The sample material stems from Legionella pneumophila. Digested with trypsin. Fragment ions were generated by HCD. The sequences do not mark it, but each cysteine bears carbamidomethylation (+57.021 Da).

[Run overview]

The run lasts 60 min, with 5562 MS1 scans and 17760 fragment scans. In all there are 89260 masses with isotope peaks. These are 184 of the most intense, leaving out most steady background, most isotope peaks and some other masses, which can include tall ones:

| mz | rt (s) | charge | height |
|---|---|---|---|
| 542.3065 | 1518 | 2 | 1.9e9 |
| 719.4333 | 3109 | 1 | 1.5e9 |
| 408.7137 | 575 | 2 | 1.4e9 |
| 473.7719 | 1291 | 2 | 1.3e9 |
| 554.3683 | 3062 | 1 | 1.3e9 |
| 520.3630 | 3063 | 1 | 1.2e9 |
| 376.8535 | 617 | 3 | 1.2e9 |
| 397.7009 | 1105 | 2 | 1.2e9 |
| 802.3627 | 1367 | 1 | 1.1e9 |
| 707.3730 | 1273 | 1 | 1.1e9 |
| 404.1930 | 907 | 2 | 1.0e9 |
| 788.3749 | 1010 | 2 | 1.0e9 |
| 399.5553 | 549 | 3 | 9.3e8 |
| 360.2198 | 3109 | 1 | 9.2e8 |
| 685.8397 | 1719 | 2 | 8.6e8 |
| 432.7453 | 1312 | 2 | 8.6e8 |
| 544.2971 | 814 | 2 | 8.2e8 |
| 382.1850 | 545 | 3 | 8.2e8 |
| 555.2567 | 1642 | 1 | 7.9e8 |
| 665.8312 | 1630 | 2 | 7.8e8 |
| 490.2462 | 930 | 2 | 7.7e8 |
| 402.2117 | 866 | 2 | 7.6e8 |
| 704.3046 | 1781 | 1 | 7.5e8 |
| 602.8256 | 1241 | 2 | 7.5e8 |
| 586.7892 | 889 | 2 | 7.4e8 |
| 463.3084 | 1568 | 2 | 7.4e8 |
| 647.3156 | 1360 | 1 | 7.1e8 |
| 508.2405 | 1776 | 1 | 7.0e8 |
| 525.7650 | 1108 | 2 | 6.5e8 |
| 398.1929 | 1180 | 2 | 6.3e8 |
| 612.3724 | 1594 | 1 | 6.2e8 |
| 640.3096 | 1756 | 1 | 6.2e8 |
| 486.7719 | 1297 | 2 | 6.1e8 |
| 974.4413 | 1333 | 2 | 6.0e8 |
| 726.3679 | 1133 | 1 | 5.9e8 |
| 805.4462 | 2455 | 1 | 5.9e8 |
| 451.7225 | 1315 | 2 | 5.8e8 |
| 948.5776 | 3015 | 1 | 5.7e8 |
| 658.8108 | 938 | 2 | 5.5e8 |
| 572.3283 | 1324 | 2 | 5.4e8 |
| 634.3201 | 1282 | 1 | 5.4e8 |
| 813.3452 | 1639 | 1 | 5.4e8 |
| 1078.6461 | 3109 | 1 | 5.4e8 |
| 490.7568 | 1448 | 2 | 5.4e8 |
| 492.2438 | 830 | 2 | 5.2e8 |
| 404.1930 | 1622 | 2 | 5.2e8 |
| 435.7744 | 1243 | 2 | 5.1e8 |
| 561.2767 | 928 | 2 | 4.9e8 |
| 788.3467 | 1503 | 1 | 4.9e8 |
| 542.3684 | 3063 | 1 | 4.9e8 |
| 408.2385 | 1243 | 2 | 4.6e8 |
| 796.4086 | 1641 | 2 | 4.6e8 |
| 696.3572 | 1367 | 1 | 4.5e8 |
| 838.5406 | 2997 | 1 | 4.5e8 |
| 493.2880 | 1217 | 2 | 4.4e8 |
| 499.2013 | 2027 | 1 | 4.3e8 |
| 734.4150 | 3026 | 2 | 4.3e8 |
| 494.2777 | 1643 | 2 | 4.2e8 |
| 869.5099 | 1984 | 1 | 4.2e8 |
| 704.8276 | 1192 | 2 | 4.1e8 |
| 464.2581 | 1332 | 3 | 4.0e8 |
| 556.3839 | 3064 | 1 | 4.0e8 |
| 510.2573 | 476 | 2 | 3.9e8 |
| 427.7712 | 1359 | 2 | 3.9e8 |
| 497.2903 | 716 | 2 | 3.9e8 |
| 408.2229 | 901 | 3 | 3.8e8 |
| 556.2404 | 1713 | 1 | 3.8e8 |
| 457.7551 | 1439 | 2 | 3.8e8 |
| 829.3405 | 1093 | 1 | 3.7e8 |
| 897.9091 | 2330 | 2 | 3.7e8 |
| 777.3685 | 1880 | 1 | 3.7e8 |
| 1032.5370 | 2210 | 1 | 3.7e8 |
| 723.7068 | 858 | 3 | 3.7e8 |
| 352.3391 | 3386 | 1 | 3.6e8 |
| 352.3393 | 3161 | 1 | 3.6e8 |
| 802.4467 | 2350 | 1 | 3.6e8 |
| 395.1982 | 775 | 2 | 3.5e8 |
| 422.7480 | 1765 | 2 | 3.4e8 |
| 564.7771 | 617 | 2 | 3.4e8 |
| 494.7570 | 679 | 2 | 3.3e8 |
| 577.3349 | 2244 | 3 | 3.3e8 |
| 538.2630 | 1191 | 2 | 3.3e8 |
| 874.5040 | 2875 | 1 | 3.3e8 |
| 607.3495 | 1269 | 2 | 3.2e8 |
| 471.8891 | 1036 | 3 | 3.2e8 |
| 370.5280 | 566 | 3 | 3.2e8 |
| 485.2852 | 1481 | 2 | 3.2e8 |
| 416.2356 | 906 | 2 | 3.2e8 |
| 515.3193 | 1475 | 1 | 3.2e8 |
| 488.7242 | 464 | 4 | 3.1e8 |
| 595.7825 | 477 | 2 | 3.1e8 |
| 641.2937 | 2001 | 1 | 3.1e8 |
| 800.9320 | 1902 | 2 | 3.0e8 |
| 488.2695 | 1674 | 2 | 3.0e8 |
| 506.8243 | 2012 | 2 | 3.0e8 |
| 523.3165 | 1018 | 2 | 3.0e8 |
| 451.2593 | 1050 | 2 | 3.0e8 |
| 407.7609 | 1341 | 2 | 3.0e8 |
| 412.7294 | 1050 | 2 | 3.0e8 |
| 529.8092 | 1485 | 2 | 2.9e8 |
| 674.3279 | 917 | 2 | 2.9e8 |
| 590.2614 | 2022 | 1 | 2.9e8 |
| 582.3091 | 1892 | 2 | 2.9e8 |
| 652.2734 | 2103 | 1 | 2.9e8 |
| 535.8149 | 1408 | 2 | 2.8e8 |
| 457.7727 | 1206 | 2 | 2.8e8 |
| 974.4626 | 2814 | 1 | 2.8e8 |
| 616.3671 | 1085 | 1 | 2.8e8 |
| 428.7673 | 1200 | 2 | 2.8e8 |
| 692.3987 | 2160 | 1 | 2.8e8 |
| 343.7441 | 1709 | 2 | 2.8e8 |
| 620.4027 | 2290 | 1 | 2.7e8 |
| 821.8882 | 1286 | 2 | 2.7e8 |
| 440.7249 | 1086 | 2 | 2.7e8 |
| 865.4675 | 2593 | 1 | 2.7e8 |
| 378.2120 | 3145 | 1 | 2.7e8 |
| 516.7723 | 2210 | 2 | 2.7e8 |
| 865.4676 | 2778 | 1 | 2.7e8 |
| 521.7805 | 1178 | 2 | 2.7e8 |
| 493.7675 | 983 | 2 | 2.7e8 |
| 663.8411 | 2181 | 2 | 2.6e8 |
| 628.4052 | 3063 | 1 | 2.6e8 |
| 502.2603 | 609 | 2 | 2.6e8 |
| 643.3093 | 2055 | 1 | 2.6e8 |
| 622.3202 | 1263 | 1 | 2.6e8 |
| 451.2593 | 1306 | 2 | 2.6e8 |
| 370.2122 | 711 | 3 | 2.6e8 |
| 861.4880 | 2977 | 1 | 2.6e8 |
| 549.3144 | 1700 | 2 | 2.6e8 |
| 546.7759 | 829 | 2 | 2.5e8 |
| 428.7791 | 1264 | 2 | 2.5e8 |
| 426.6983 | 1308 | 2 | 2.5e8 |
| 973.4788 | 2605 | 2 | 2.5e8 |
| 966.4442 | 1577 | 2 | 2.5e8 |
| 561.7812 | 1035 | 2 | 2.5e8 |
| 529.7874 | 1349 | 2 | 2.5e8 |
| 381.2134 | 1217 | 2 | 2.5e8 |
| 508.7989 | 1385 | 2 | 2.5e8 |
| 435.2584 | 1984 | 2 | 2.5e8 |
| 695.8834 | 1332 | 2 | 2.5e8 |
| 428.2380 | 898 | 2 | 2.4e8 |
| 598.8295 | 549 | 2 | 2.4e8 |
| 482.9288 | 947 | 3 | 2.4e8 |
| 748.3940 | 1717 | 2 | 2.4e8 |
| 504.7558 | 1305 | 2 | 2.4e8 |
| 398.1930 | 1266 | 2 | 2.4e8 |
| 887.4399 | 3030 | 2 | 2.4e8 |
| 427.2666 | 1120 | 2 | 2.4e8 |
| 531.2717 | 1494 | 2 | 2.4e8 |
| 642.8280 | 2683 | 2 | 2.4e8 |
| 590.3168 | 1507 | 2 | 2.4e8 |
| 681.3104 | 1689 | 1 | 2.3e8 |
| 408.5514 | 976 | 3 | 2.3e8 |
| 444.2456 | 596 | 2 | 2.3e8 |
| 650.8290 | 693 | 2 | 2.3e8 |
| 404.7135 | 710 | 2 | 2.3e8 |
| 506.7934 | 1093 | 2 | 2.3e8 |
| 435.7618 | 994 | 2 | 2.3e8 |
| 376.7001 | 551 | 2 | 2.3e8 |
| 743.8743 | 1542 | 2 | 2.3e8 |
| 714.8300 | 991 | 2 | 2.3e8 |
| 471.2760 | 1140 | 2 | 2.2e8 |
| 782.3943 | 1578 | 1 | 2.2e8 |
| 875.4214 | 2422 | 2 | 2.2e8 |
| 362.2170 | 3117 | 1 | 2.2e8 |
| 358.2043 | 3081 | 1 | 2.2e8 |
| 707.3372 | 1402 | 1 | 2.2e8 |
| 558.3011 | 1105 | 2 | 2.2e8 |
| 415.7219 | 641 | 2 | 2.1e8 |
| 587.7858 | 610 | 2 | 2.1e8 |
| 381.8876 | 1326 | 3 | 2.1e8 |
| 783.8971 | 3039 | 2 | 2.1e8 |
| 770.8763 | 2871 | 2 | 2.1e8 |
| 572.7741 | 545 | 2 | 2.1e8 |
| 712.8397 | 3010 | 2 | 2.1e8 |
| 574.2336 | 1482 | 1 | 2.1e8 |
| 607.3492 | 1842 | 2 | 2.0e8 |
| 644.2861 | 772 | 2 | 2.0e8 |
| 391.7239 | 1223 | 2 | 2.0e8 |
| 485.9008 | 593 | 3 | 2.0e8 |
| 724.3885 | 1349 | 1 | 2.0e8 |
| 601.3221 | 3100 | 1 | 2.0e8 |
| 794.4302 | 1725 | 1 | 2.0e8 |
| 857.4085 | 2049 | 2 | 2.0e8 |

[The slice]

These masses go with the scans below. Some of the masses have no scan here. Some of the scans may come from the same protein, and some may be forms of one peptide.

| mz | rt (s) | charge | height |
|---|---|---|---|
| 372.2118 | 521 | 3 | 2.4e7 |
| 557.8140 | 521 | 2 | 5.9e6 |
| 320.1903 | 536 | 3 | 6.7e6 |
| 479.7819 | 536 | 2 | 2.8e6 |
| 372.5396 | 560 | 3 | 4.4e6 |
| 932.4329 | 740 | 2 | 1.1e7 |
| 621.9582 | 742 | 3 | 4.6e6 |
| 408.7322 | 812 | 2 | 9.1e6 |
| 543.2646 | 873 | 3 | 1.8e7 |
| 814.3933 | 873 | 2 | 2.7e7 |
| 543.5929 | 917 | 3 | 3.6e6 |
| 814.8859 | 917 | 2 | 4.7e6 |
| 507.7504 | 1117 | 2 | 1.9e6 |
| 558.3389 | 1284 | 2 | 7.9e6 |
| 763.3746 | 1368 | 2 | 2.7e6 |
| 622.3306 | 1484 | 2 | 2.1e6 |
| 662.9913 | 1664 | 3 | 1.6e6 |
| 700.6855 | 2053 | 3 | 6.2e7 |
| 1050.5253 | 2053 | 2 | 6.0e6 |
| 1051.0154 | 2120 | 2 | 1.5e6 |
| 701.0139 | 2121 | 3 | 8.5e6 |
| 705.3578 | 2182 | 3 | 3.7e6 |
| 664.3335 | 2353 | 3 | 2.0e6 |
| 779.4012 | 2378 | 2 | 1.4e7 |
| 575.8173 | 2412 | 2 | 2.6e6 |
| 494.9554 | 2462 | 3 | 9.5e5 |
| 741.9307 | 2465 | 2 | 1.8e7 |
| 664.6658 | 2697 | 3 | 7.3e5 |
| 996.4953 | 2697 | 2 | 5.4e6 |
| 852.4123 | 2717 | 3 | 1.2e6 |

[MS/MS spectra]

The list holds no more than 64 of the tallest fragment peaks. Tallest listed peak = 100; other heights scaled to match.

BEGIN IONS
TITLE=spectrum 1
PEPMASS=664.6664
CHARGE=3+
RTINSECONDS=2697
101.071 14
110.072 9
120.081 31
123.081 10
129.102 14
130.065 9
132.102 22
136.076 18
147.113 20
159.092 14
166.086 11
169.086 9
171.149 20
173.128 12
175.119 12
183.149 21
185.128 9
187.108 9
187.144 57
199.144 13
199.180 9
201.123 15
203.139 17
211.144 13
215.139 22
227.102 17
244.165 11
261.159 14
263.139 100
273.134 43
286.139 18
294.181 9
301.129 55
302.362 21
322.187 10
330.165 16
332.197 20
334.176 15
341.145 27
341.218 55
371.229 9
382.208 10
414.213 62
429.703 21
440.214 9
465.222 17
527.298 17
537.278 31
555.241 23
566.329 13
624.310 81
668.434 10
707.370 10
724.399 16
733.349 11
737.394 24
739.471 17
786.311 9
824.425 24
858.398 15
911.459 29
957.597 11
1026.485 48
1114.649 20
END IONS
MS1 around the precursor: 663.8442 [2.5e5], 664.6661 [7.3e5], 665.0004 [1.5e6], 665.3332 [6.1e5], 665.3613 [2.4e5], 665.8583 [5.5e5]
Ranked matches:
1) NWILPENVDSSLSSQFR (confidence 0.99)
From: TolA colicin import membrane protein (tolA, Q5ZV68)
Fragment annotation:
Q immonium: 101.071
F immonium: 120.081
W immonium: 159.092
y1: 175.119
a2: 273.134
b2: 301.129
y2: 322.187
internal PEN: 341.145
b3: 414.213
internal PENV: 440.214
b4: 527.298
y4: 537.278
internal PENVD: 555.241
y5: 624.310
y13++: 733.349
y6: 737.394
y7: 824.425
y8: 911.459
y9: 1026.485

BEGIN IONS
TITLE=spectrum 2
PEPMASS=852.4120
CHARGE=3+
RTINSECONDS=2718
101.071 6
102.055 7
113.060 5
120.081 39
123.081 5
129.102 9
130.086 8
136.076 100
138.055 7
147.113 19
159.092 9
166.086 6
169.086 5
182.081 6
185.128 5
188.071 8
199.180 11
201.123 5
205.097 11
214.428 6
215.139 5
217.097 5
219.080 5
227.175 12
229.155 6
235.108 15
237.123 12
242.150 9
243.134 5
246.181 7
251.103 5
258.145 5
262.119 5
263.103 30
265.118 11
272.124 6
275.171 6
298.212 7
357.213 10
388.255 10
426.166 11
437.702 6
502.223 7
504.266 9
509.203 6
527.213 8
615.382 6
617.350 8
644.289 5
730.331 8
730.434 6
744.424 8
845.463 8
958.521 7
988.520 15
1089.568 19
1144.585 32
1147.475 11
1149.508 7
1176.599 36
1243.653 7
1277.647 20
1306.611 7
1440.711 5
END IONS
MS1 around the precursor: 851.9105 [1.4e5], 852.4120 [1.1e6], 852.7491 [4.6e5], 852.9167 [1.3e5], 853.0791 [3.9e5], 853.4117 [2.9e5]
Ranked matches:
1) AM(ox)ADATTLTEAGYVGEDVENIIQK (confidence 0.90)
From: ATP-dependent Clp protease ATP-binding subunit ClpX (clpX, Q5ZUE0)
Fragment annotation:
Q immonium: 101.071
E immonium: 102.055
y1-H2O: 129.102
y1-NH3: 130.086
Y immonium: 136.076
y1: 147.113
b2: 219.080
y2-NH3: 258.145
a3: 262.119
y2: 275.171
y3: 388.255
y5: 615.382
y6: 744.424
y8: 958.521
y10: 1144.585
b12: 1149.508
y11: 1243.653

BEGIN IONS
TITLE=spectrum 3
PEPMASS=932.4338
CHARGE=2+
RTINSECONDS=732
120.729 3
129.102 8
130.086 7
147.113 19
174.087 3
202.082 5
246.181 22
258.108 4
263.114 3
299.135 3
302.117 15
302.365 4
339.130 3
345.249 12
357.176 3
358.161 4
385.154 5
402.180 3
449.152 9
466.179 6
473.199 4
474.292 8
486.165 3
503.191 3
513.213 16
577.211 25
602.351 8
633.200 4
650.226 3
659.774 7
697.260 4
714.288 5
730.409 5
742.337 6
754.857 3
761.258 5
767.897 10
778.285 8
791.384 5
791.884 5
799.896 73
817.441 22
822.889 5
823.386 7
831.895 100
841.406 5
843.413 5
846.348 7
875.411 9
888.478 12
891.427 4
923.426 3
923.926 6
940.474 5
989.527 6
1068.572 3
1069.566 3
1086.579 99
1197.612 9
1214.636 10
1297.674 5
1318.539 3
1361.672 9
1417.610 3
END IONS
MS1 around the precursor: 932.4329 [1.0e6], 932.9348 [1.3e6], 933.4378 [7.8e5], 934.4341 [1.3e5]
Ranked matches:
1) NSPGM(ox)M(ox)QPTASQQEVVK (confidence 0.99)
From: TolA colicin import membrane protein (tolA, Q5ZV68)
Fragment annotation:
y1-H2O: 129.102
y1-NH3: 130.086
y1: 147.113
a2: 174.087
b2: 202.082
y2: 246.181
internal QE: 258.108
b3: 299.135
internal PGM(ox): 302.117
b4-NH3: 339.130
y3: 345.249
internal QEV: 357.176
internal PGM(ox)M(ox): 449.152
internal SQQE: 473.199
y4: 474.292
b5-NH3: 486.165
b5: 503.191
internal PGM(ox)M(ox)Q: 577.211
y5: 602.351
b6-NH3: 633.200
b6: 650.226
b7-CH4SO: 714.288
y6: 730.409
y13++: 754.857
b7-NH3: 761.258
b7: 778.285
y15-CH4SO++: 799.896
y7: 817.441
y15-H2O++: 822.889
y15-NH3++: 823.386
y15++: 831.895
y16-CH4SO++: 843.413
y16++: 875.411
y8: 888.478
precursor-H2O++: 923.426
precursor-NH3++: 923.926
y9: 989.527
y10-H2O: 1068.572
y10: 1086.579
y11-NH3: 1197.612
y11: 1214.636
y12-CH4SO: 1297.674
y12: 1361.672

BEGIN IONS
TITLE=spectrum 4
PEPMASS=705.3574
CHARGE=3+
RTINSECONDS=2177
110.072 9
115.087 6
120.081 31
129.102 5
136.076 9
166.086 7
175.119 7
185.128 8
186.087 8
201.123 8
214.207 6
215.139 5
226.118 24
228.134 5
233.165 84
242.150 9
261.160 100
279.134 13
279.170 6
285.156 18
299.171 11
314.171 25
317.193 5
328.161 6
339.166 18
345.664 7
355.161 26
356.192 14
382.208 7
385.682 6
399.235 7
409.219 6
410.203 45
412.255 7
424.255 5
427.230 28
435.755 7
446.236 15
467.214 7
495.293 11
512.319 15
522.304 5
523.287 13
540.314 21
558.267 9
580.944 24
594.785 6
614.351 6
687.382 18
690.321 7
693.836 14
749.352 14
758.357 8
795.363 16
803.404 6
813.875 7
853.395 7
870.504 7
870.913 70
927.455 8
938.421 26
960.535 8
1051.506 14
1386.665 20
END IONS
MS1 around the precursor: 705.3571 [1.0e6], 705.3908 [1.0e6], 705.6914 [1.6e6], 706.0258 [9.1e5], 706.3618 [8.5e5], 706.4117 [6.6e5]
Ranked matches:
1) LFIPQEPTHIE(me)SFDEAAR (confidence 0.90)
From: IcmV (icmV, Q5ZS32)
Fragment annotation:
H immonium: 110.072
F immonium: 120.081
y1: 175.119
internal PQ: 226.118
a2: 233.165
b2: 261.160
y3: 317.193
y6-H2O++: 345.664
internal PQE: 355.161
y4: 446.236
y15+++: 580.944
y10++: 594.785
y6-H2O: 690.321
y12++: 693.836
y13-H2O++: 749.352
y13++: 758.357
y7: 795.363
y14-NH3++: 813.875
y15++: 870.913
y16++: 927.455
y8: 938.421
y9: 1051.506
y12: 1386.665

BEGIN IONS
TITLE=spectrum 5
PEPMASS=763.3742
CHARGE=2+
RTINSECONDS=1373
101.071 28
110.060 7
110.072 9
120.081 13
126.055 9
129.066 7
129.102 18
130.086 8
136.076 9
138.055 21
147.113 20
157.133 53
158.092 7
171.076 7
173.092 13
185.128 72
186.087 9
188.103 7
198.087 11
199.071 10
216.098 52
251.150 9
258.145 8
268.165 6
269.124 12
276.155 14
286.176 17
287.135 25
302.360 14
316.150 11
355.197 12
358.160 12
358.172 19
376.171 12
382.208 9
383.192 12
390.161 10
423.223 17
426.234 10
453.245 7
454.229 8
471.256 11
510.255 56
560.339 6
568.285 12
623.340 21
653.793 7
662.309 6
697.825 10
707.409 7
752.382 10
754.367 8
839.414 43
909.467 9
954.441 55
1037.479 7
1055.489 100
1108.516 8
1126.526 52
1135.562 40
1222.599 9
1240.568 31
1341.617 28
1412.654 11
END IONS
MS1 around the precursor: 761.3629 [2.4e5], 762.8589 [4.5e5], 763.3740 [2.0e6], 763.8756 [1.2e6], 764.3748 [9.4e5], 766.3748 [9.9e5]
Ranked matches:
1) IATNATDSEISFEK (confidence 0.99)
From: Pilus assembly protein (pilX, A0A378K6H3)
Fragment annotation:
F immonium: 120.081
y1-H2O: 129.102
y1-NH3: 130.086
y1: 147.113
a2: 157.133
internal NA-CO: 158.092
internal AT: 173.092
b2: 185.128
internal NA: 186.087
internal TN-CO: 188.103
internal TN-H2O: 198.087
internal TN: 216.098
y2-H2O: 258.145
b3-H2O: 268.165
internal ATN-H2O: 269.124
y2: 276.155
b3: 286.176
internal ATN: 287.135
internal ATNA: 358.172
b4-H2O: 382.208
b4-NH3: 383.192
y3: 423.223
b5-H2O: 453.245
b5-NH3: 454.229
b5: 471.256
y4: 510.255
y5: 623.340
y12-H2O++: 662.309
y13-H2O++: 697.825
y6: 752.382
precursor-H2O++: 754.367
y7: 839.414
y8: 954.441
y9-H2O: 1037.479
y9: 1055.489
y10-H2O: 1108.516
y10: 1126.526
y11: 1240.568
y12: 1341.617
y13: 1412.654

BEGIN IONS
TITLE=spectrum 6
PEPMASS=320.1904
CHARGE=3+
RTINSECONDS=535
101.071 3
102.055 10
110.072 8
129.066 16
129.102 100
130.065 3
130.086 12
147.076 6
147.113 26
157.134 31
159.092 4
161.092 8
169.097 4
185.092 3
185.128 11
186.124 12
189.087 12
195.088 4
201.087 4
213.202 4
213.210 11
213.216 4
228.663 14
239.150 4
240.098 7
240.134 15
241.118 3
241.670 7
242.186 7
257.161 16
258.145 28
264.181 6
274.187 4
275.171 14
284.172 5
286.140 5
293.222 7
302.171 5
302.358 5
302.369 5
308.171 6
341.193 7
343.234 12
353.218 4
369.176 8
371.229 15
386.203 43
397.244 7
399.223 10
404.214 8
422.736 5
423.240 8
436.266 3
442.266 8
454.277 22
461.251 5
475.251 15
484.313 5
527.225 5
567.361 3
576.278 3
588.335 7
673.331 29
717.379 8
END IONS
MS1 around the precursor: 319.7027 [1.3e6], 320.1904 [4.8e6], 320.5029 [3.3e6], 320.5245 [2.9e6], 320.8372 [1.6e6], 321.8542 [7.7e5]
Ranked matches:
1) LKELAEQK (confidence 0.99)
From: TolA colicin import membrane protein (tolA, Q5ZV68)
Fragment annotation:
Q immonium: 101.071
E immonium: 102.055
y1-H2O: 129.102
y1-NH3: 130.086
y1: 147.113
b2: 242.186
y2-H2O: 257.161
y2-NH3: 258.145
y2: 275.171
a3: 343.234
b3-H2O: 353.218
b3: 371.229
y3-H2O: 386.203
y3: 404.214
y7++: 423.240
internal KELA: 442.266
y4: 475.251
b4: 484.313
y5: 588.335
y6: 717.379

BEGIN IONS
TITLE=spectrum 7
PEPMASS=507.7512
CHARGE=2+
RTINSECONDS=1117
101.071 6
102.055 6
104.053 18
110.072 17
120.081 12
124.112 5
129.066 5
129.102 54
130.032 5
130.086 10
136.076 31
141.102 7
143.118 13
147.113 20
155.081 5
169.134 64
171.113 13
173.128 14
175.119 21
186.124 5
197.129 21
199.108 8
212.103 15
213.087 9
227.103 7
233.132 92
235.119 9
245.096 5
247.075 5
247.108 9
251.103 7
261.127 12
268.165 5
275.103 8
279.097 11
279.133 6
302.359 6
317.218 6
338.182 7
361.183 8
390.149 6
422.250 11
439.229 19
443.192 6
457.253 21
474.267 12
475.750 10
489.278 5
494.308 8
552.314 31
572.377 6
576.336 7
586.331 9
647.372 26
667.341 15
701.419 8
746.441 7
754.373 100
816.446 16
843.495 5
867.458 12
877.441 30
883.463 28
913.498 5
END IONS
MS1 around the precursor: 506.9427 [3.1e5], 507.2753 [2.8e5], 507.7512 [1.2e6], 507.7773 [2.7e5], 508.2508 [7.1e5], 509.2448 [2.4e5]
Ranked matches:
1) M(ox)ISDLTYR (confidence 0.99)
From: TolA colicin import membrane protein (tolA, Q5ZV68)
Fragment annotation:
M immonium: 104.053
Y immonium: 136.076
y1: 175.119
b2-CH4SO: 197.129
a2: 233.132
b2: 261.127
y2: 338.182
y3: 439.229
precursor-CH4SO++: 475.750
y4: 552.314
y5: 667.341
y6: 754.373
y7: 867.458

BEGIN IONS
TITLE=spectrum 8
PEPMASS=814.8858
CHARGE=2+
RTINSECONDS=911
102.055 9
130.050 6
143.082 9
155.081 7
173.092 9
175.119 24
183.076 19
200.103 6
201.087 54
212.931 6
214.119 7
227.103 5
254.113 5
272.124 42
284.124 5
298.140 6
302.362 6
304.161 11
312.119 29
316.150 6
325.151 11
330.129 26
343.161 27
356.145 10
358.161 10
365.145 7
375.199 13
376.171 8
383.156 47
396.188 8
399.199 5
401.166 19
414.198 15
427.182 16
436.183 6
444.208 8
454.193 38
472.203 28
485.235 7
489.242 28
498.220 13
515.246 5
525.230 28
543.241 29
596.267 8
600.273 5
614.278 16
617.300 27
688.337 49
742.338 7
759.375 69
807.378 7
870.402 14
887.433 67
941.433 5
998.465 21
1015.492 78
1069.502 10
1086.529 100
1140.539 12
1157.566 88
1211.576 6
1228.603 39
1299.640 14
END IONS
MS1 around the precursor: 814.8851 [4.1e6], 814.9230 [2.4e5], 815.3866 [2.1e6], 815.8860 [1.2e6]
Ranked matches:
1) Q(deam)AEAAAAQQAAQNAER (confidence 0.99)
From: TolA colicin import membrane protein (tolA, Q5ZV68)
Fragment annotation:
a1: 102.055
internal AA: 143.082
a2: 173.092
y1: 175.119
b2-H2O: 183.076
internal AQ: 200.103
b2: 201.087
internal AAA: 214.119
internal AEA-H2O: 254.113
internal AEA: 272.124
y2: 304.161
b3-H2O: 312.119
b3: 330.129
internal AEAA: 343.161
y3: 375.199
b4-H2O: 383.156
internal AAQQ: 399.199
b4: 401.166
a5: 444.208
b5-H2O: 454.193
b5: 472.203
y4: 489.242
a6: 515.246
b6-H2O: 525.230
b6: 543.241
b7-H2O: 596.267
y5-NH3: 600.273
b7: 614.278
y5: 617.300
y6: 688.337
b8: 742.338
y7: 759.375
b9: 870.402
y8: 887.433
b10: 941.433
y9-NH3: 998.465
y9: 1015.492
y10-NH3: 1069.502
y10: 1086.529
y11: 1157.566
y12-NH3: 1211.576
y12: 1228.603
y13: 1299.640

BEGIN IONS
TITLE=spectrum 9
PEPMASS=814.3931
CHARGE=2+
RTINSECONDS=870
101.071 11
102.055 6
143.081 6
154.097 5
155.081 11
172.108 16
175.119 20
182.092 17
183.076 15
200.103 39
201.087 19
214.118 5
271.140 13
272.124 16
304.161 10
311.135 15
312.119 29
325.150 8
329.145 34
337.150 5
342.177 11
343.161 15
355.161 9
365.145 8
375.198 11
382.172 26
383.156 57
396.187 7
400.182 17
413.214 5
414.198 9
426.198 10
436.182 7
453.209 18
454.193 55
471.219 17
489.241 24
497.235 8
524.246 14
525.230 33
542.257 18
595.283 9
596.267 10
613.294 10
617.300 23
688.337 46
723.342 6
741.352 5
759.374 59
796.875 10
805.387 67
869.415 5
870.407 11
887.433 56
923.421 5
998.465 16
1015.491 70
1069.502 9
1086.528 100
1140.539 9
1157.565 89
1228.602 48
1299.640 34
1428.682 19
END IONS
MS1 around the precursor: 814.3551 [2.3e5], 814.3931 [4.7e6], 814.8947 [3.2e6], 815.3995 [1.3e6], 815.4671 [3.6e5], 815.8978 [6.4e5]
Compared with scan 8, the neutral mass is about 0.99 Da lighter. Shared peaks include scan 8's y6, y7, y8, y9, y10, y11, y12 and y13. Moved by the same mass: scan 8's b2 to 200.103, b3 to 329.145, b4 to 400.182, b5 to 471.219, b6 to 542.257.
Ranked matches:
1) QAEAAAAQQAAQNAER (confidence 0.99)
From: TolA colicin import membrane protein (tolA, Q5ZV68)
Fragment annotation:
a1: 101.071
E immonium: 102.055
internal AA: 143.081
a2: 172.108
y1: 175.119
b2-H2O: 182.092
b2-NH3: 183.076
b2: 200.103
internal AE: 201.087
internal AAA: 214.118
internal AAQ: 271.140
internal AEA: 272.124
y2: 304.161
b3-H2O: 311.135
b3-NH3: 312.119
b3: 329.145
internal AAAQ: 342.177
internal AEAA: 343.161
y3: 375.198
b4-H2O: 382.172
b4-NH3: 383.156
b4: 400.182
b5-H2O: 453.209
b5-NH3: 454.193
b5: 471.219
y4: 489.241
b6-H2O: 524.246
b6-NH3: 525.230
b6: 542.257
b7-H2O: 595.283
b7-NH3: 596.267
b7: 613.294
y5: 617.300
y6: 688.337
b8-H2O: 723.342
b8: 741.352
y7: 759.374
precursor-H2O++: 805.387
b9: 869.415
y8-NH3: 870.407
y8: 887.433
b10-NH3: 923.421
y9-NH3: 998.465
y9: 1015.491
y10-NH3: 1069.502
y10: 1086.528
y11-NH3: 1140.539
y11: 1157.565
y12: 1228.602
y13: 1299.640
y14: 1428.682

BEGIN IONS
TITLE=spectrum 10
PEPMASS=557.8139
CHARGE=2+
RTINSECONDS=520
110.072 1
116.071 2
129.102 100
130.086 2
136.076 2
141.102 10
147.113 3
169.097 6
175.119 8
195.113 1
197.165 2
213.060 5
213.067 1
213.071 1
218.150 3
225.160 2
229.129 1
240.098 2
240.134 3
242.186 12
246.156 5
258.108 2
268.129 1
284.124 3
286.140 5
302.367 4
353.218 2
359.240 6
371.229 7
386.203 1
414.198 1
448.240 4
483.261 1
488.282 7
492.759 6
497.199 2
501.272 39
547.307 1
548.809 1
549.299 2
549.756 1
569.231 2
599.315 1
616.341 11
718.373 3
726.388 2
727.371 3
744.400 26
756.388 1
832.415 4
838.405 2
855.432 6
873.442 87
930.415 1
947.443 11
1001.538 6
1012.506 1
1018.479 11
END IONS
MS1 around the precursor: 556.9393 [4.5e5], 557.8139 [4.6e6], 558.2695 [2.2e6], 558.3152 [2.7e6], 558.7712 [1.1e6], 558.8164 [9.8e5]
Ranked matches:
1) IKEQQEIAR (confidence 0.99)
From: TolA colicin import membrane protein (tolA, Q5ZV68)
Fragment annotation:
y1: 175.119
b2-NH3: 225.160
y2-NH3: 229.129
internal EQ-H2O: 240.098
b2: 242.186
y2: 246.156
internal EQ: 258.108
b3-H2O: 353.218
y3: 359.240
b3: 371.229
internal KEQ: 386.203
y4: 488.282
y8-NH3++: 492.759
y8++: 501.272
precursor-H2O++: 548.809
precursor-NH3++: 549.299
y5-NH3: 599.315
y5: 616.341
y6-H2O: 726.388
y6-NH3: 727.371
y6: 744.400
b6: 756.388
y7-H2O: 855.432
y7: 873.442
y8: 1001.538

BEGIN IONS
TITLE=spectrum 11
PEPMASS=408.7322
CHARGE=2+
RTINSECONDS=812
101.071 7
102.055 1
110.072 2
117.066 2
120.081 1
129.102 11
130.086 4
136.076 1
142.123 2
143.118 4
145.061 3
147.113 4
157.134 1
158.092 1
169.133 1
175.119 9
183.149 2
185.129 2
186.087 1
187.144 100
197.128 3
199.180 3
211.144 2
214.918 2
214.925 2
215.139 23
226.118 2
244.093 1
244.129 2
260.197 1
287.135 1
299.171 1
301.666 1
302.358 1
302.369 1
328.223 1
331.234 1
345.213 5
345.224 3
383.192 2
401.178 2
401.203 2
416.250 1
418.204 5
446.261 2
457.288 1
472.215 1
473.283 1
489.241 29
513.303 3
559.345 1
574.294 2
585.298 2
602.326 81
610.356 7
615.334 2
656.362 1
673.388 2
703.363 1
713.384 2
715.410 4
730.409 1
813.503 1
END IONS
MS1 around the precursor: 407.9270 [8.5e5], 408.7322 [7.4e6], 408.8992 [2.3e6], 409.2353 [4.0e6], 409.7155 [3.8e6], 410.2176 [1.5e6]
Ranked matches:
1) TLLEGQR (confidence 0.40)
2) TLEQGLR (confidence 0.15)
Different peptides fit this precursor.
From: Cold shock protein (cspA, A0A129IV89), if the peptide is right
Fragment annotation (top candidate):
Q immonium: 101.071
E immonium: 102.055
y1-NH3: 158.092
y1: 175.119
internal GQ: 186.087
a2: 187.144
b2-H2O: 197.128
b2: 215.139
y5++: 301.666
b3: 328.223
y4-NH3: 472.215
y4: 489.241
y5-NH3: 585.298
y5: 602.326
y6: 715.410

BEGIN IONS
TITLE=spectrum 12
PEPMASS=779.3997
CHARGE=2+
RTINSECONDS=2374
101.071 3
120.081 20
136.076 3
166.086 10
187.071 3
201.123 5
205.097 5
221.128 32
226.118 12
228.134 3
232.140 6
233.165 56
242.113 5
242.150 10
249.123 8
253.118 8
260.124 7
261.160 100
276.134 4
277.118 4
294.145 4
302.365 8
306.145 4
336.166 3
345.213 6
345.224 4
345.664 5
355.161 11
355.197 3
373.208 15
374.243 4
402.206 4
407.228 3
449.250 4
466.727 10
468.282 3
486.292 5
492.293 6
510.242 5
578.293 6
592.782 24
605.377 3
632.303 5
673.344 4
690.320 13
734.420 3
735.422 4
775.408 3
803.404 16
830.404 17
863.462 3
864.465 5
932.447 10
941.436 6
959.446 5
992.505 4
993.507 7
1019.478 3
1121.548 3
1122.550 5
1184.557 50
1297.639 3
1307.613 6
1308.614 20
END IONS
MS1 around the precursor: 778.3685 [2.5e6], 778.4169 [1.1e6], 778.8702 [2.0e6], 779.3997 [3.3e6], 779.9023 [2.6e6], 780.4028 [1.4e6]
Compared with scan 4, the neutral mass is about 556.27 Da lighter. Shared peaks include scan 4's b2. Moved by the same mass, divided by the ion's charge: scan 4's y12 to 830.404 (y7 here), y15++ to 592.782 (y10++ here).
Ranked matches:
1) LFIPQEPTHIESF (confidence 0.99)
From: IcmV (icmV, Q5ZS32)
Fragment annotation:
Q immonium: 101.071
F immonium: 120.081
y1: 166.086
internal PQ: 226.118
a2: 233.165
y2: 253.118
b2: 261.160
internal PTH: 336.166
internal PQE: 355.161
b3: 374.243
internal PTHI: 449.250
internal PTHIE: 578.293
y10++: 592.782
y5: 632.303
internal PQEPTH: 690.320
y7: 830.404
y8-H2O: 941.436
y8: 959.446
y10: 1184.557
y11: 1297.639

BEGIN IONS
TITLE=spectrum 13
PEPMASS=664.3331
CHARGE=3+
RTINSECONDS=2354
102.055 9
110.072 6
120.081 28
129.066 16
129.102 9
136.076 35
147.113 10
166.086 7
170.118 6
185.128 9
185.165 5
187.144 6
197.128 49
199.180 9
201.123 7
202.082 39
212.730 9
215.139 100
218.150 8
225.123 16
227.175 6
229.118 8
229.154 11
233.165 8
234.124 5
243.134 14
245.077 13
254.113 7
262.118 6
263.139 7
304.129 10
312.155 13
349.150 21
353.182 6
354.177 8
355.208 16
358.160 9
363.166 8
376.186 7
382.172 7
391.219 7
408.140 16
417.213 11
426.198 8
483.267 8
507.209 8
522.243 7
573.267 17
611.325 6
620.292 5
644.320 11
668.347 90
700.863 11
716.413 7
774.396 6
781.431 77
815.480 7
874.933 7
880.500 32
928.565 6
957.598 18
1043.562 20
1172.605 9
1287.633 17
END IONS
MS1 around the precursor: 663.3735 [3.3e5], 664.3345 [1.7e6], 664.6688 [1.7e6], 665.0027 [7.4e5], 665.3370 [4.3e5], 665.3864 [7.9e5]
Ranked matches:
1) EISNFLDEYVIGQQHAK (confidence 0.99)
From: ATP-dependent Clp protease ATP-binding subunit ClpX (clpX, Q5ZUE0)
Fragment annotation:
a1: 102.055
H immonium: 110.072
F immonium: 120.081
y1-H2O: 129.102
Y immonium: 136.076
y1: 147.113
y2-NH3: 201.123
internal SN: 202.082
a2: 215.139
y2: 218.150
b2-H2O: 225.123
internal LD: 229.118
internal NF-CO: 234.124
b2: 243.134
internal DE: 245.077
internal NF: 262.118
internal YV: 263.139
b3-H2O: 312.155
internal SNF: 349.150
y3: 355.208
internal LDE: 358.160
internal FLD: 376.186
y7++: 391.219
internal DEY: 408.140
b4-H2O: 426.198
y4: 483.267
internal DEYV: 507.209
b5-H2O: 573.267
y5: 611.325
y11++: 644.320
y6: 668.347
y12++: 700.863
y13++: 774.396
y7: 781.431
y15++: 874.933
y8: 880.500
y9: 1043.562
y10: 1172.605
y11: 1287.633

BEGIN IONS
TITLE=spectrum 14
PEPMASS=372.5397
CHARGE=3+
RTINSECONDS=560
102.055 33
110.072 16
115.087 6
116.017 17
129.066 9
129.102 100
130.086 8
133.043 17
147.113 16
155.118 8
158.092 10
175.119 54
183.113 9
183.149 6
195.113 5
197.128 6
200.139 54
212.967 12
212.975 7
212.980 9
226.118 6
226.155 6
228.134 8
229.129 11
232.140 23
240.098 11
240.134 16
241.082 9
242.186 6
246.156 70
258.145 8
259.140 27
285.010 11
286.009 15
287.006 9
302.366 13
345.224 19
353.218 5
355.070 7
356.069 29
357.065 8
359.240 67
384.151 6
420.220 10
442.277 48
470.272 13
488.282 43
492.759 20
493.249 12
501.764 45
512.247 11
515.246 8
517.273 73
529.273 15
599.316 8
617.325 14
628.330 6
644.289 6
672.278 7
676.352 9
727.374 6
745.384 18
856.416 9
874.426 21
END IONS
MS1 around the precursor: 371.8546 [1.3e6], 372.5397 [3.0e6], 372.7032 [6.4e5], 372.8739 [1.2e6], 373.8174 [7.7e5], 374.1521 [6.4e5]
Compared with scan 10, the neutral mass is about 0.98 Da heavier. Recurring here: that scan's b2, y1, y2, y3 and y4. Moved by the same mass, divided by the ion's charge: scan 10's y5 to 617.325, y6 to 745.384, y7 to 874.426, y8++ to 501.764.
Ranked matches:
1) IKEQQ(deam)EIAR (confidence 0.95)
From: TolA colicin import membrane protein (tolA, Q5ZV68)
Fragment annotation:
E immonium: 102.055
y1-NH3: 158.092
y1: 175.119
y2-NH3: 229.129
b2: 242.186
y2: 246.156
b3-H2O: 353.218
y3: 359.240
y4-H2O: 470.272
y4: 488.282
y8-H2O++: 492.759
y8-NH3++: 493.249
y8++: 501.764
internal KEQQ(deam): 515.246
y5-H2O: 599.316
y5: 617.325
b5: 628.330
y6-H2O: 727.374
y6: 745.384
y7-H2O: 856.416
y7: 874.426

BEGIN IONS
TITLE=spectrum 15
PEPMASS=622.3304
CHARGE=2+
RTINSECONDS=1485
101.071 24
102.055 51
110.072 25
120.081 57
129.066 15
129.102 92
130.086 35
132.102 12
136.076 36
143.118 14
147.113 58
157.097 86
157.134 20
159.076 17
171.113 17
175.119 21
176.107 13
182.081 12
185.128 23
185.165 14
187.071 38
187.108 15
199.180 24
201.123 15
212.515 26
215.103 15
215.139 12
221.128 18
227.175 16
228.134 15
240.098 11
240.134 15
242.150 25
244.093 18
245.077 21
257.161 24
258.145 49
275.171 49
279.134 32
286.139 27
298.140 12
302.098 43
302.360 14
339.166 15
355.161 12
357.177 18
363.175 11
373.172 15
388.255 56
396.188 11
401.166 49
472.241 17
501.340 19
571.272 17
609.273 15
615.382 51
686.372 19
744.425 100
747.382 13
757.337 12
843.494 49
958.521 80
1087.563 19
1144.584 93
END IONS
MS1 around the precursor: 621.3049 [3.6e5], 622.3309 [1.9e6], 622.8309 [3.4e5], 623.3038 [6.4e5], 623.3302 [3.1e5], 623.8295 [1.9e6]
Against scan 2, this peptide measures about 1311.57 Da lighter. The peaks in common include scan 2's y1, y2, y3, y5, y6, y8 and y10.
Ranked matches:
1) VGEDVENIIQK (confidence 0.99)
From: ATP-dependent Clp protease ATP-binding subunit ClpX (clpX, Q5ZUE0)
Fragment annotation:
Q immonium: 101.071
E immonium: 102.055
a2: 129.102
y1-NH3: 130.086
y1: 147.113
b2: 157.097
internal GE-CO: 159.076
internal GE: 187.071
internal DV-CO: 187.108
internal II-CO: 199.180
internal DV: 215.103
internal II: 227.175
internal NI: 228.134
internal IQ: 242.150
internal EN: 244.093
internal ED: 245.077
y2-H2O: 257.161
a3: 258.145
y2: 275.171
b3: 286.139
internal GED: 302.098
internal ENI-H2O: 339.166
internal ENI: 357.177
a4: 373.172
y3: 388.255
b4: 401.166
y4: 501.340
y5: 615.382
y6: 744.425
y7: 843.494
y8: 958.521
y9: 1087.563
y10: 1144.584

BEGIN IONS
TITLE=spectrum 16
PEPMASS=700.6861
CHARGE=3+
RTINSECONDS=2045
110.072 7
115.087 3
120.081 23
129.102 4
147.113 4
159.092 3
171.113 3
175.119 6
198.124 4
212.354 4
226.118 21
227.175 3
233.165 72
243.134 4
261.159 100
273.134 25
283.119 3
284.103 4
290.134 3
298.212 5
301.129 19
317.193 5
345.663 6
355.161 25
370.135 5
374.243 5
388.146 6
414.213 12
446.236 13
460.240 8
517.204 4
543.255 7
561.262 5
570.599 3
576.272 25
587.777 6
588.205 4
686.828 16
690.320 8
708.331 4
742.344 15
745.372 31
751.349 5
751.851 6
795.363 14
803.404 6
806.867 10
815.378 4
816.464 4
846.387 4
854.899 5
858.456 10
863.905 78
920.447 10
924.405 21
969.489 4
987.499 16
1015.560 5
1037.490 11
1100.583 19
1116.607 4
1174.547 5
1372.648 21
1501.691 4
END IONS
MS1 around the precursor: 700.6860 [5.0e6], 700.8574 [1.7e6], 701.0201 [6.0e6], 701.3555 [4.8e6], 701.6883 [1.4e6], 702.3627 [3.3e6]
Relative to scan 4, the neutral mass is about 14.01 Da lighter. The peaks in common include that scan's b2, y1, y3, y4 and y7. Moved by the same mass, divided by the ion's charge: scan 4's y8 to 924.405, y9 to 1037.490, y10++ to 587.777, y12 to 1372.648, y12++ to 686.828.
Ranked matches:
1) LFIPQEPTHIESFDEAAR (confidence 0.99)
From: IcmV (icmV, Q5ZS32)
Fragment annotation:
H immonium: 110.072
F immonium: 120.081
y1: 175.119
internal PQ-CO: 198.124
internal PQ: 226.118
a2: 233.165
internal IE: 243.134
b2: 261.159
y3: 317.193
y6-H2O++: 345.663
internal PQE: 355.161
b3: 374.243
y4: 446.236
y5-H2O: 543.255
y5: 561.262
y15+++: 576.272
y10++: 587.777
y12++: 686.828
y6-H2O: 690.320
y6: 708.331
y13-H2O++: 742.344
y13++: 751.349
y13++ 13C: 751.851
y7: 795.363
y14-NH3++: 806.867
y14++: 815.378
y15-H2O++: 854.899
y15++: 863.905
y16++: 920.447
y8: 924.405
y9: 1037.490
y10: 1174.547
y12: 1372.648
y13: 1501.691

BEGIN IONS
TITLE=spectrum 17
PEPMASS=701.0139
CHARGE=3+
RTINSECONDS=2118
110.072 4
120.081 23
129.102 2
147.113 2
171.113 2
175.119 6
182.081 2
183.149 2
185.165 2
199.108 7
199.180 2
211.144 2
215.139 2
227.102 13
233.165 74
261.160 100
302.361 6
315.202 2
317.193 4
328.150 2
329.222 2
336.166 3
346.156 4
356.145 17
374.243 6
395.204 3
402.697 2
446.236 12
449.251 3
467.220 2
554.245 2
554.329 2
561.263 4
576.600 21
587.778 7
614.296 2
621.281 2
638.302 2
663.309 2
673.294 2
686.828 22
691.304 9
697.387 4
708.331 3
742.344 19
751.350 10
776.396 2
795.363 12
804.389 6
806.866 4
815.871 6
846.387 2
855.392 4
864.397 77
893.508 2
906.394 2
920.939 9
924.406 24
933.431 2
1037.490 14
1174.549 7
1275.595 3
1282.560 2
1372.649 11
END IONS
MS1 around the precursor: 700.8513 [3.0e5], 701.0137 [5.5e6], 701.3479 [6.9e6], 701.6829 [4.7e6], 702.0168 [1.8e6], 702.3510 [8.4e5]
Against scan 16, the neutral mass is about 0.98 Da heavier. Recurring here: scan 16's y7, y8, y9, y10, y10++, y12, y12++ and y13++. Moved by the same mass, divided by the ion's charge: scan 16's y14++ to 815.871, y15++ to 864.397, y15+++ to 576.600, y16++ to 920.939.
Ranked matches:
1) LFIPQ(deam)EPTHIESFDEAAR (confidence 0.99)
From: IcmV (icmV, Q5ZS32)
Fragment annotation:
H immonium: 110.072
F immonium: 120.081
internal PT-CO: 171.113
y1: 175.119
internal IP-CO: 183.149
internal PT: 199.108
internal IP: 211.144
internal PQ(deam): 227.102
a2: 233.165
b2: 261.160
y3: 317.193
internal EPT: 328.150
internal PTH: 336.166
y6-NH3++: 346.156
internal PQ(deam)E: 356.145
b3: 374.243
y4: 446.236
internal PTHI: 449.251
internal PQ(deam)EPT: 554.245
y5: 561.263
y15+++: 576.600
y10++: 587.778
y16+++: 614.296
y11++: 638.302
y12++: 686.828
y6-NH3: 691.304
y6: 708.331
y13-H2O++: 742.344
y13++: 751.350
y7: 795.363
y14-H2O++: 806.866
y14++: 815.871
y15-H2O++: 855.392
y15++: 864.397
y8-H2O: 906.394
y16++: 920.939
y8: 924.406
y9: 1037.490
y10: 1174.549
y11: 1275.595
y12: 1372.649

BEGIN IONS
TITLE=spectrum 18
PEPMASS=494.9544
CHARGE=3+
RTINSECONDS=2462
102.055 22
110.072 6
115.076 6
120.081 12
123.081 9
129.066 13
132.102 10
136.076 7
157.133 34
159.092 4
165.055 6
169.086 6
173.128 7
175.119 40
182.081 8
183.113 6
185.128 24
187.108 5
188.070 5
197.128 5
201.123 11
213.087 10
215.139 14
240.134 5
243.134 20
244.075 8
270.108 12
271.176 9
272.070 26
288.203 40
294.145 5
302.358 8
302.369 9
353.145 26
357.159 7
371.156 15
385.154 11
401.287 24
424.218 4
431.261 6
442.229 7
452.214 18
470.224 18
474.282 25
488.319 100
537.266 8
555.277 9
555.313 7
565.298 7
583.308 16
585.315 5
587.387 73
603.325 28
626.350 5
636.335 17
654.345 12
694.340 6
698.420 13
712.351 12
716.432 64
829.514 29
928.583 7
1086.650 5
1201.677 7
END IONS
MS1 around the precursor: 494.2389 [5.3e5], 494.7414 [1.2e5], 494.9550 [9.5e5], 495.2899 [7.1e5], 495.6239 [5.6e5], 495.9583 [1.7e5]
Ranked matches:
1) LAPDGTVLEVSLIR (confidence 0.99)
From: TolA colicin import membrane protein (tolA, Q5ZV68)
Fragment annotation:
E immonium: 102.055
a2: 157.133
internal TV-CO: 173.128
y1: 175.119
internal TV-H2O: 183.113
b2: 185.128
internal VS: 187.108
internal TV: 201.123
internal PD: 213.087
internal LE-CO: 215.139
internal LE: 243.134
internal PDG: 270.108
y2-NH3: 271.176
y2: 288.203
internal PDGT: 371.156
y3: 401.287
internal PDGTV: 470.224
y4: 488.319
b6-H2O: 537.266
b6: 555.277
internal PDGTVL: 583.308
y5: 587.387
a7: 626.350
b7-H2O: 636.335
b7: 654.345
y6-H2O: 698.420
y6: 716.432
y7: 829.514
y8: 928.583
y10: 1086.650
y11: 1201.677

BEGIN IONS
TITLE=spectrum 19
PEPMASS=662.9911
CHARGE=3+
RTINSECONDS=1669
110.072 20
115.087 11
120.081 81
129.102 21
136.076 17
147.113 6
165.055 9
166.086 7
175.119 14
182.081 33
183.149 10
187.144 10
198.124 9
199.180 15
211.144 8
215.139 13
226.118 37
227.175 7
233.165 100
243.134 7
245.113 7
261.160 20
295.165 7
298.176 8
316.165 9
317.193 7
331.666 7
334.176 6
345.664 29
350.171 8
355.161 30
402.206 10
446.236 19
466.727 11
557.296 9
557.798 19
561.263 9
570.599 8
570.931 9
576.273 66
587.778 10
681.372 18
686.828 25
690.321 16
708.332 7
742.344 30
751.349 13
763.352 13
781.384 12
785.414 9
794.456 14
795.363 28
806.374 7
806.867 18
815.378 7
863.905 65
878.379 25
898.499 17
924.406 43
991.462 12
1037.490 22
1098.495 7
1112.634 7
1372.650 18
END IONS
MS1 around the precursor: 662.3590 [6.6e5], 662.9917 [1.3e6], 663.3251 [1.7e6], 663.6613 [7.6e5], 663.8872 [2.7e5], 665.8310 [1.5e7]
Relative to scan 16, the neutral mass is about 113.09 Da lighter. The peaks in common include scan 16's y9, y10++, y12, y12++, y13++, y14++, y15++ and y15+++. Shifted by that mass: that scan's b3 to 261.160 (b2 here).
Ranked matches:
1) FIPQEPTHIESFDEAAR (confidence 0.99)
From: IcmV (icmV, Q5ZS32)
Fragment annotation:
H immonium: 110.072
F immonium: 120.081
y1: 175.119
internal IP-CO: 183.149
internal PQ-CO: 198.124
internal IP: 211.144
internal IE-CO: 215.139
internal PQ: 226.118
a2: 233.165
internal IE: 243.134
b2: 261.160
y3: 317.193
y6-H2O++: 345.664
internal PQE: 355.161
y4: 446.236
y5: 561.263
y15+++: 576.273
y10++: 587.778
y12++: 686.828
y6-H2O: 690.321
y6: 708.332
y13-H2O++: 742.344
y13++: 751.349
y7: 795.363
y14-H2O++: 806.374
y14-NH3++: 806.867
y14++: 815.378
y15++: 863.905
y8: 924.406
y9: 1037.490
y12: 1372.650

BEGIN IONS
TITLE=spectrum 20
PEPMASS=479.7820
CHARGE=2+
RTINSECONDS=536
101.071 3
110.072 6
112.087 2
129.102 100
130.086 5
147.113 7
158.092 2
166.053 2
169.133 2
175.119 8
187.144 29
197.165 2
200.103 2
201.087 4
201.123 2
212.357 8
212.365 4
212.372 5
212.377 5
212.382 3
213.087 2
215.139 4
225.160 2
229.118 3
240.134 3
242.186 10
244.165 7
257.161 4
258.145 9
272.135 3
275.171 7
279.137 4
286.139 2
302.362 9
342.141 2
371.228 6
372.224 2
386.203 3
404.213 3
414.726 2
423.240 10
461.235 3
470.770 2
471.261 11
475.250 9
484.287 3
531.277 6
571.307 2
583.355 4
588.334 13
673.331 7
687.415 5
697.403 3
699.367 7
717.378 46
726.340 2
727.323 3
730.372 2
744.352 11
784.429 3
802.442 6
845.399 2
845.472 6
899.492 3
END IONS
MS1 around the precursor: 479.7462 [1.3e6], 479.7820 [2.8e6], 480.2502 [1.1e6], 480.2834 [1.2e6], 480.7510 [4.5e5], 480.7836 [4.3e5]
The same neutral mass as scan 6, in a different charge state and at about the same time. Recurring here: scan 6's b3, y1, y2, y3, y4, y5, y6 and y7++.
Ranked matches:
1) LKELAEQK (confidence 0.99)
From: TolA colicin import membrane protein (tolA, Q5ZV68)
Fragment annotation:
Q immonium: 101.071
y1-H2O: 129.102
y1-NH3: 130.086
y1: 147.113
b2-NH3: 225.160
b2: 242.186
y2-H2O: 257.161
y2-NH3: 258.145
y2: 275.171
b3: 371.228
y3-H2O: 386.203
y3: 404.213
y7-NH3++: 414.726
y7++: 423.240
y4: 475.250
y5-NH3: 571.307
y5: 588.334
y6-H2O: 699.367
y6: 717.378
y7: 845.472

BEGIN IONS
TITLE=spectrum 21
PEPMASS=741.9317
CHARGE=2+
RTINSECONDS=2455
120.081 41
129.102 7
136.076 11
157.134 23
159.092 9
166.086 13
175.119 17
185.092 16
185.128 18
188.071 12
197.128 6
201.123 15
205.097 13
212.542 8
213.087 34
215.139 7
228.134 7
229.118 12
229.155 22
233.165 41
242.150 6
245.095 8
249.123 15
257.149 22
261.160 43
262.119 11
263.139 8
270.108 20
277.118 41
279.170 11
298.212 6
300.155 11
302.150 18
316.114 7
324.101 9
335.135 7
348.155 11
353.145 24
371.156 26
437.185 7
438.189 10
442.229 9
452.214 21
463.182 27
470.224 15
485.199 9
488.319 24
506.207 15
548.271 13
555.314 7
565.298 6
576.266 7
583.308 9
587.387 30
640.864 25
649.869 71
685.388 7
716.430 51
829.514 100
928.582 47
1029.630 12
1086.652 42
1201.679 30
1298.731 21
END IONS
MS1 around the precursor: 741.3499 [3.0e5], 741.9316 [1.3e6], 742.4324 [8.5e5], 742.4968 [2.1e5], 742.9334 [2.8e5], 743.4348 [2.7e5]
Same neutral mass as scan 18, in a different charge state and at about the same time. Shared peaks include scan 18's y1, y4, y5, y6, y7, y8, y10 and y11.
Ranked matches:
1) LAPDGTVLEVSLIR (confidence 0.99)
From: TolA colicin import membrane protein (tolA, Q5ZV68)
Fragment annotation:
a2: 157.134
y1: 175.119
internal PD-CO: 185.092
b2: 185.128
internal TV: 201.123
internal PD: 213.087
internal EV: 229.118
internal PDG: 270.108
internal PDGT: 371.156
internal PDGTV: 470.224
y4: 488.319
internal PDGTVL: 583.308
y5: 587.387
y12-H2O++: 640.864
y12++: 649.869
y13++: 685.388
y6: 716.430
y7: 829.514
y8: 928.582
y9: 1029.630
y10: 1086.652
y11: 1201.679
y12: 1298.731

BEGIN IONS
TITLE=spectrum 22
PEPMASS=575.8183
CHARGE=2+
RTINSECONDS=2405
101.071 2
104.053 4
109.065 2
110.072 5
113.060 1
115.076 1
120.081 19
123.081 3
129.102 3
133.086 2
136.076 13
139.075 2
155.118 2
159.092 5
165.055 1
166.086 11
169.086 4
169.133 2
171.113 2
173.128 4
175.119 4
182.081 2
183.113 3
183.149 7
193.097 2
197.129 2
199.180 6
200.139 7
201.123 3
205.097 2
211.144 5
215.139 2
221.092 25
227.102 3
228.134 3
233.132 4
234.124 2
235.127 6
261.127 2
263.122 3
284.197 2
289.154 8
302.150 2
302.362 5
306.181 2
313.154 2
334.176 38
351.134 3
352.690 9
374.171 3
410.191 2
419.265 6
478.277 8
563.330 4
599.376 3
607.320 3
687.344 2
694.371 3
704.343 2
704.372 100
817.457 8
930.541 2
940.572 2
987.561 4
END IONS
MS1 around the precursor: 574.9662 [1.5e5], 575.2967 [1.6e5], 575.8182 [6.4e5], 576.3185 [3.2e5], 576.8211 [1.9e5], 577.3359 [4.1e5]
Ranked matches:
1) YGLIPEFVGR (confidence 0.99)
From: ATP-dependent Clp protease ATP-binding subunit ClpX (clpX, Q5ZUE0)
Fragment annotation:
F immonium: 120.081
Y immonium: 136.076
internal GL: 171.113
y1: 175.119
internal IP-CO: 183.149
a2: 193.097
internal IP: 211.144
b2: 221.092
internal PE: 227.102
internal GLI: 284.197
a3: 306.181
b3: 334.176
y6++: 352.690
internal PEF: 374.171
y4: 478.277
y5: 607.320
y6-NH3: 687.344
y6: 704.372
y7: 817.457
y8: 930.541
y9: 987.561

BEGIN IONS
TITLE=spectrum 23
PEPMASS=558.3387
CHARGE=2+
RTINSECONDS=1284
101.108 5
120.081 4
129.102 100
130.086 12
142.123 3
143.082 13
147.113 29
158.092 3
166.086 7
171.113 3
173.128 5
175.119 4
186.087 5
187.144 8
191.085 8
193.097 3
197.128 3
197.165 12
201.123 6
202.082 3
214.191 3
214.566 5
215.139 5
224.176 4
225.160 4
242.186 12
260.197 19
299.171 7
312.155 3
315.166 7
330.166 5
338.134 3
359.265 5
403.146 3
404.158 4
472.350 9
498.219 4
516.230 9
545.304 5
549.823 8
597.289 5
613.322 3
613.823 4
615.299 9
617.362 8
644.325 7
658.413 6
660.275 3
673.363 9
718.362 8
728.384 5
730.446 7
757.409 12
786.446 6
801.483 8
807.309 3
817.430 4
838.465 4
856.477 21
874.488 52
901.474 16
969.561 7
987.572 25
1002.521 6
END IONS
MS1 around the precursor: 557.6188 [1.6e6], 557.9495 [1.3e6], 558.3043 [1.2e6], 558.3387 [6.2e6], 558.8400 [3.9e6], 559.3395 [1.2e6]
Ranked matches:
1) KLSEADLVIK (confidence 0.99)
From: IcmV (icmV, Q5ZS32)
Fragment annotation:
a1: 101.108
y1-H2O: 129.102
y1-NH3: 130.086
y1: 147.113
internal LS-CO: 173.128
internal LS: 201.123
a2: 214.191
b2-H2O: 224.176
b2-NH3: 225.160
b2: 242.186
y2: 260.197
internal LSE-H2O: 312.155
internal LSE: 330.166
y3: 359.265
internal SEAD: 403.146
y4: 472.350
precursor-NH3++: 549.823
b6: 644.325
y6: 658.413
b7: 757.409
b8-H2O: 838.465
b8: 856.477
y8: 874.488
b9: 969.561
y9: 987.572

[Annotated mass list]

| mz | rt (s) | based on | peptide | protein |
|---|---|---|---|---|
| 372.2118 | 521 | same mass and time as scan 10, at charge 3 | IKEQQEIAR | tolA |
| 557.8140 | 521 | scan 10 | IKEQQEIAR | tolA |
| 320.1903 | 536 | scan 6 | LKELAEQK | tolA |
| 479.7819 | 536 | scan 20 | LKELAEQK | tolA |
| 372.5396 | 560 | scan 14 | IKEQQ(deam)EIAR | tolA |
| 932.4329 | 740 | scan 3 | NSPGM(ox)M(ox)QPTASQQEVVK | tolA |
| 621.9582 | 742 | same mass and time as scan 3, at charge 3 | NSPGM(ox)M(ox)QPTASQQEVVK | tolA |
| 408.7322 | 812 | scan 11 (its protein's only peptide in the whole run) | TLLEGQR (only a guess) | cspA, if the peptide is right (rests on one peptide) |
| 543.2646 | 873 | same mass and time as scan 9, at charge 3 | QAEAAAAQQAAQNAER | tolA |
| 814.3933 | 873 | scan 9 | QAEAAAAQQAAQNAER | tolA |
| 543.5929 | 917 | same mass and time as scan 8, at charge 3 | Q(deam)AEAAAAQQAAQNAER | tolA |
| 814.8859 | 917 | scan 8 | Q(deam)AEAAAAQQAAQNAER | tolA |
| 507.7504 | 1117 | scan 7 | M(ox)ISDLTYR | tolA |
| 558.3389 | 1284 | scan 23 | KLSEADLVIK | icmV |
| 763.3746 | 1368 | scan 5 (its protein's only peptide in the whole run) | IATNATDSEISFEK | pilX (rests on one peptide) |
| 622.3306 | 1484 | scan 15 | VGEDVENIIQK | clpX |
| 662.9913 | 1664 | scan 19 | FIPQEPTHIESFDEAAR | icmV |
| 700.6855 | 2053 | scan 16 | LFIPQEPTHIESFDEAAR | icmV |
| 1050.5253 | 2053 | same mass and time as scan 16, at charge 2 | LFIPQEPTHIESFDEAAR | icmV |
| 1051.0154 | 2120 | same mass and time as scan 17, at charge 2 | LFIPQ(deam)EPTHIESFDEAAR | icmV |
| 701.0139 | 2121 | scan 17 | LFIPQ(deam)EPTHIESFDEAAR | icmV |
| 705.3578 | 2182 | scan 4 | LFIPQEPTHIE(me)SFDEAAR | icmV |
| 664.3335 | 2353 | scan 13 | EISNFLDEYVIGQQHAK | clpX |
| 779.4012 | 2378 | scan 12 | LFIPQEPTHIESF | icmV |
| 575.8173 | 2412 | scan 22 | YGLIPEFVGR | clpX |
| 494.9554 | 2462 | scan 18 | LAPDGTVLEVSLIR | tolA |
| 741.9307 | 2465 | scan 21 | LAPDGTVLEVSLIR | tolA |
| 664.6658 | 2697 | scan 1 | NWILPENVDSSLSSQFR | tolA |
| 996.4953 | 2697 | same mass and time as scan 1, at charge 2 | NWILPENVDSSLSSQFR | tolA |
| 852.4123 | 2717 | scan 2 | AM(ox)ADATTLTEAGYVGEDVENIIQK | clpX |

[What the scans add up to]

- Scans 1, 3, 6, 7, 8, 9, 10, 14, 18, 20 and 21: 7 peptides of TolA colicin import membrane protein (tolA, Q5ZV68). These scans cover residues 1-8, 42-58, 104-112, 135-142, 216-231, 253-269 and 272-285 of its 332 residues.
- Scans 2, 13, 15 and 22: 4 peptides of ATP-dependent Clp protease ATP-binding subunit ClpX (clpX, Q5ZUE0). These scans cover residues 68-84, 139-162 and 296-305 of its 424 residues.
- Scans 4, 12, 16, 17, 19 and 23: 4 peptides of IcmV (icmV, Q5ZS32). These scans cover residues 42-59 and 62-71 of its 151 residues.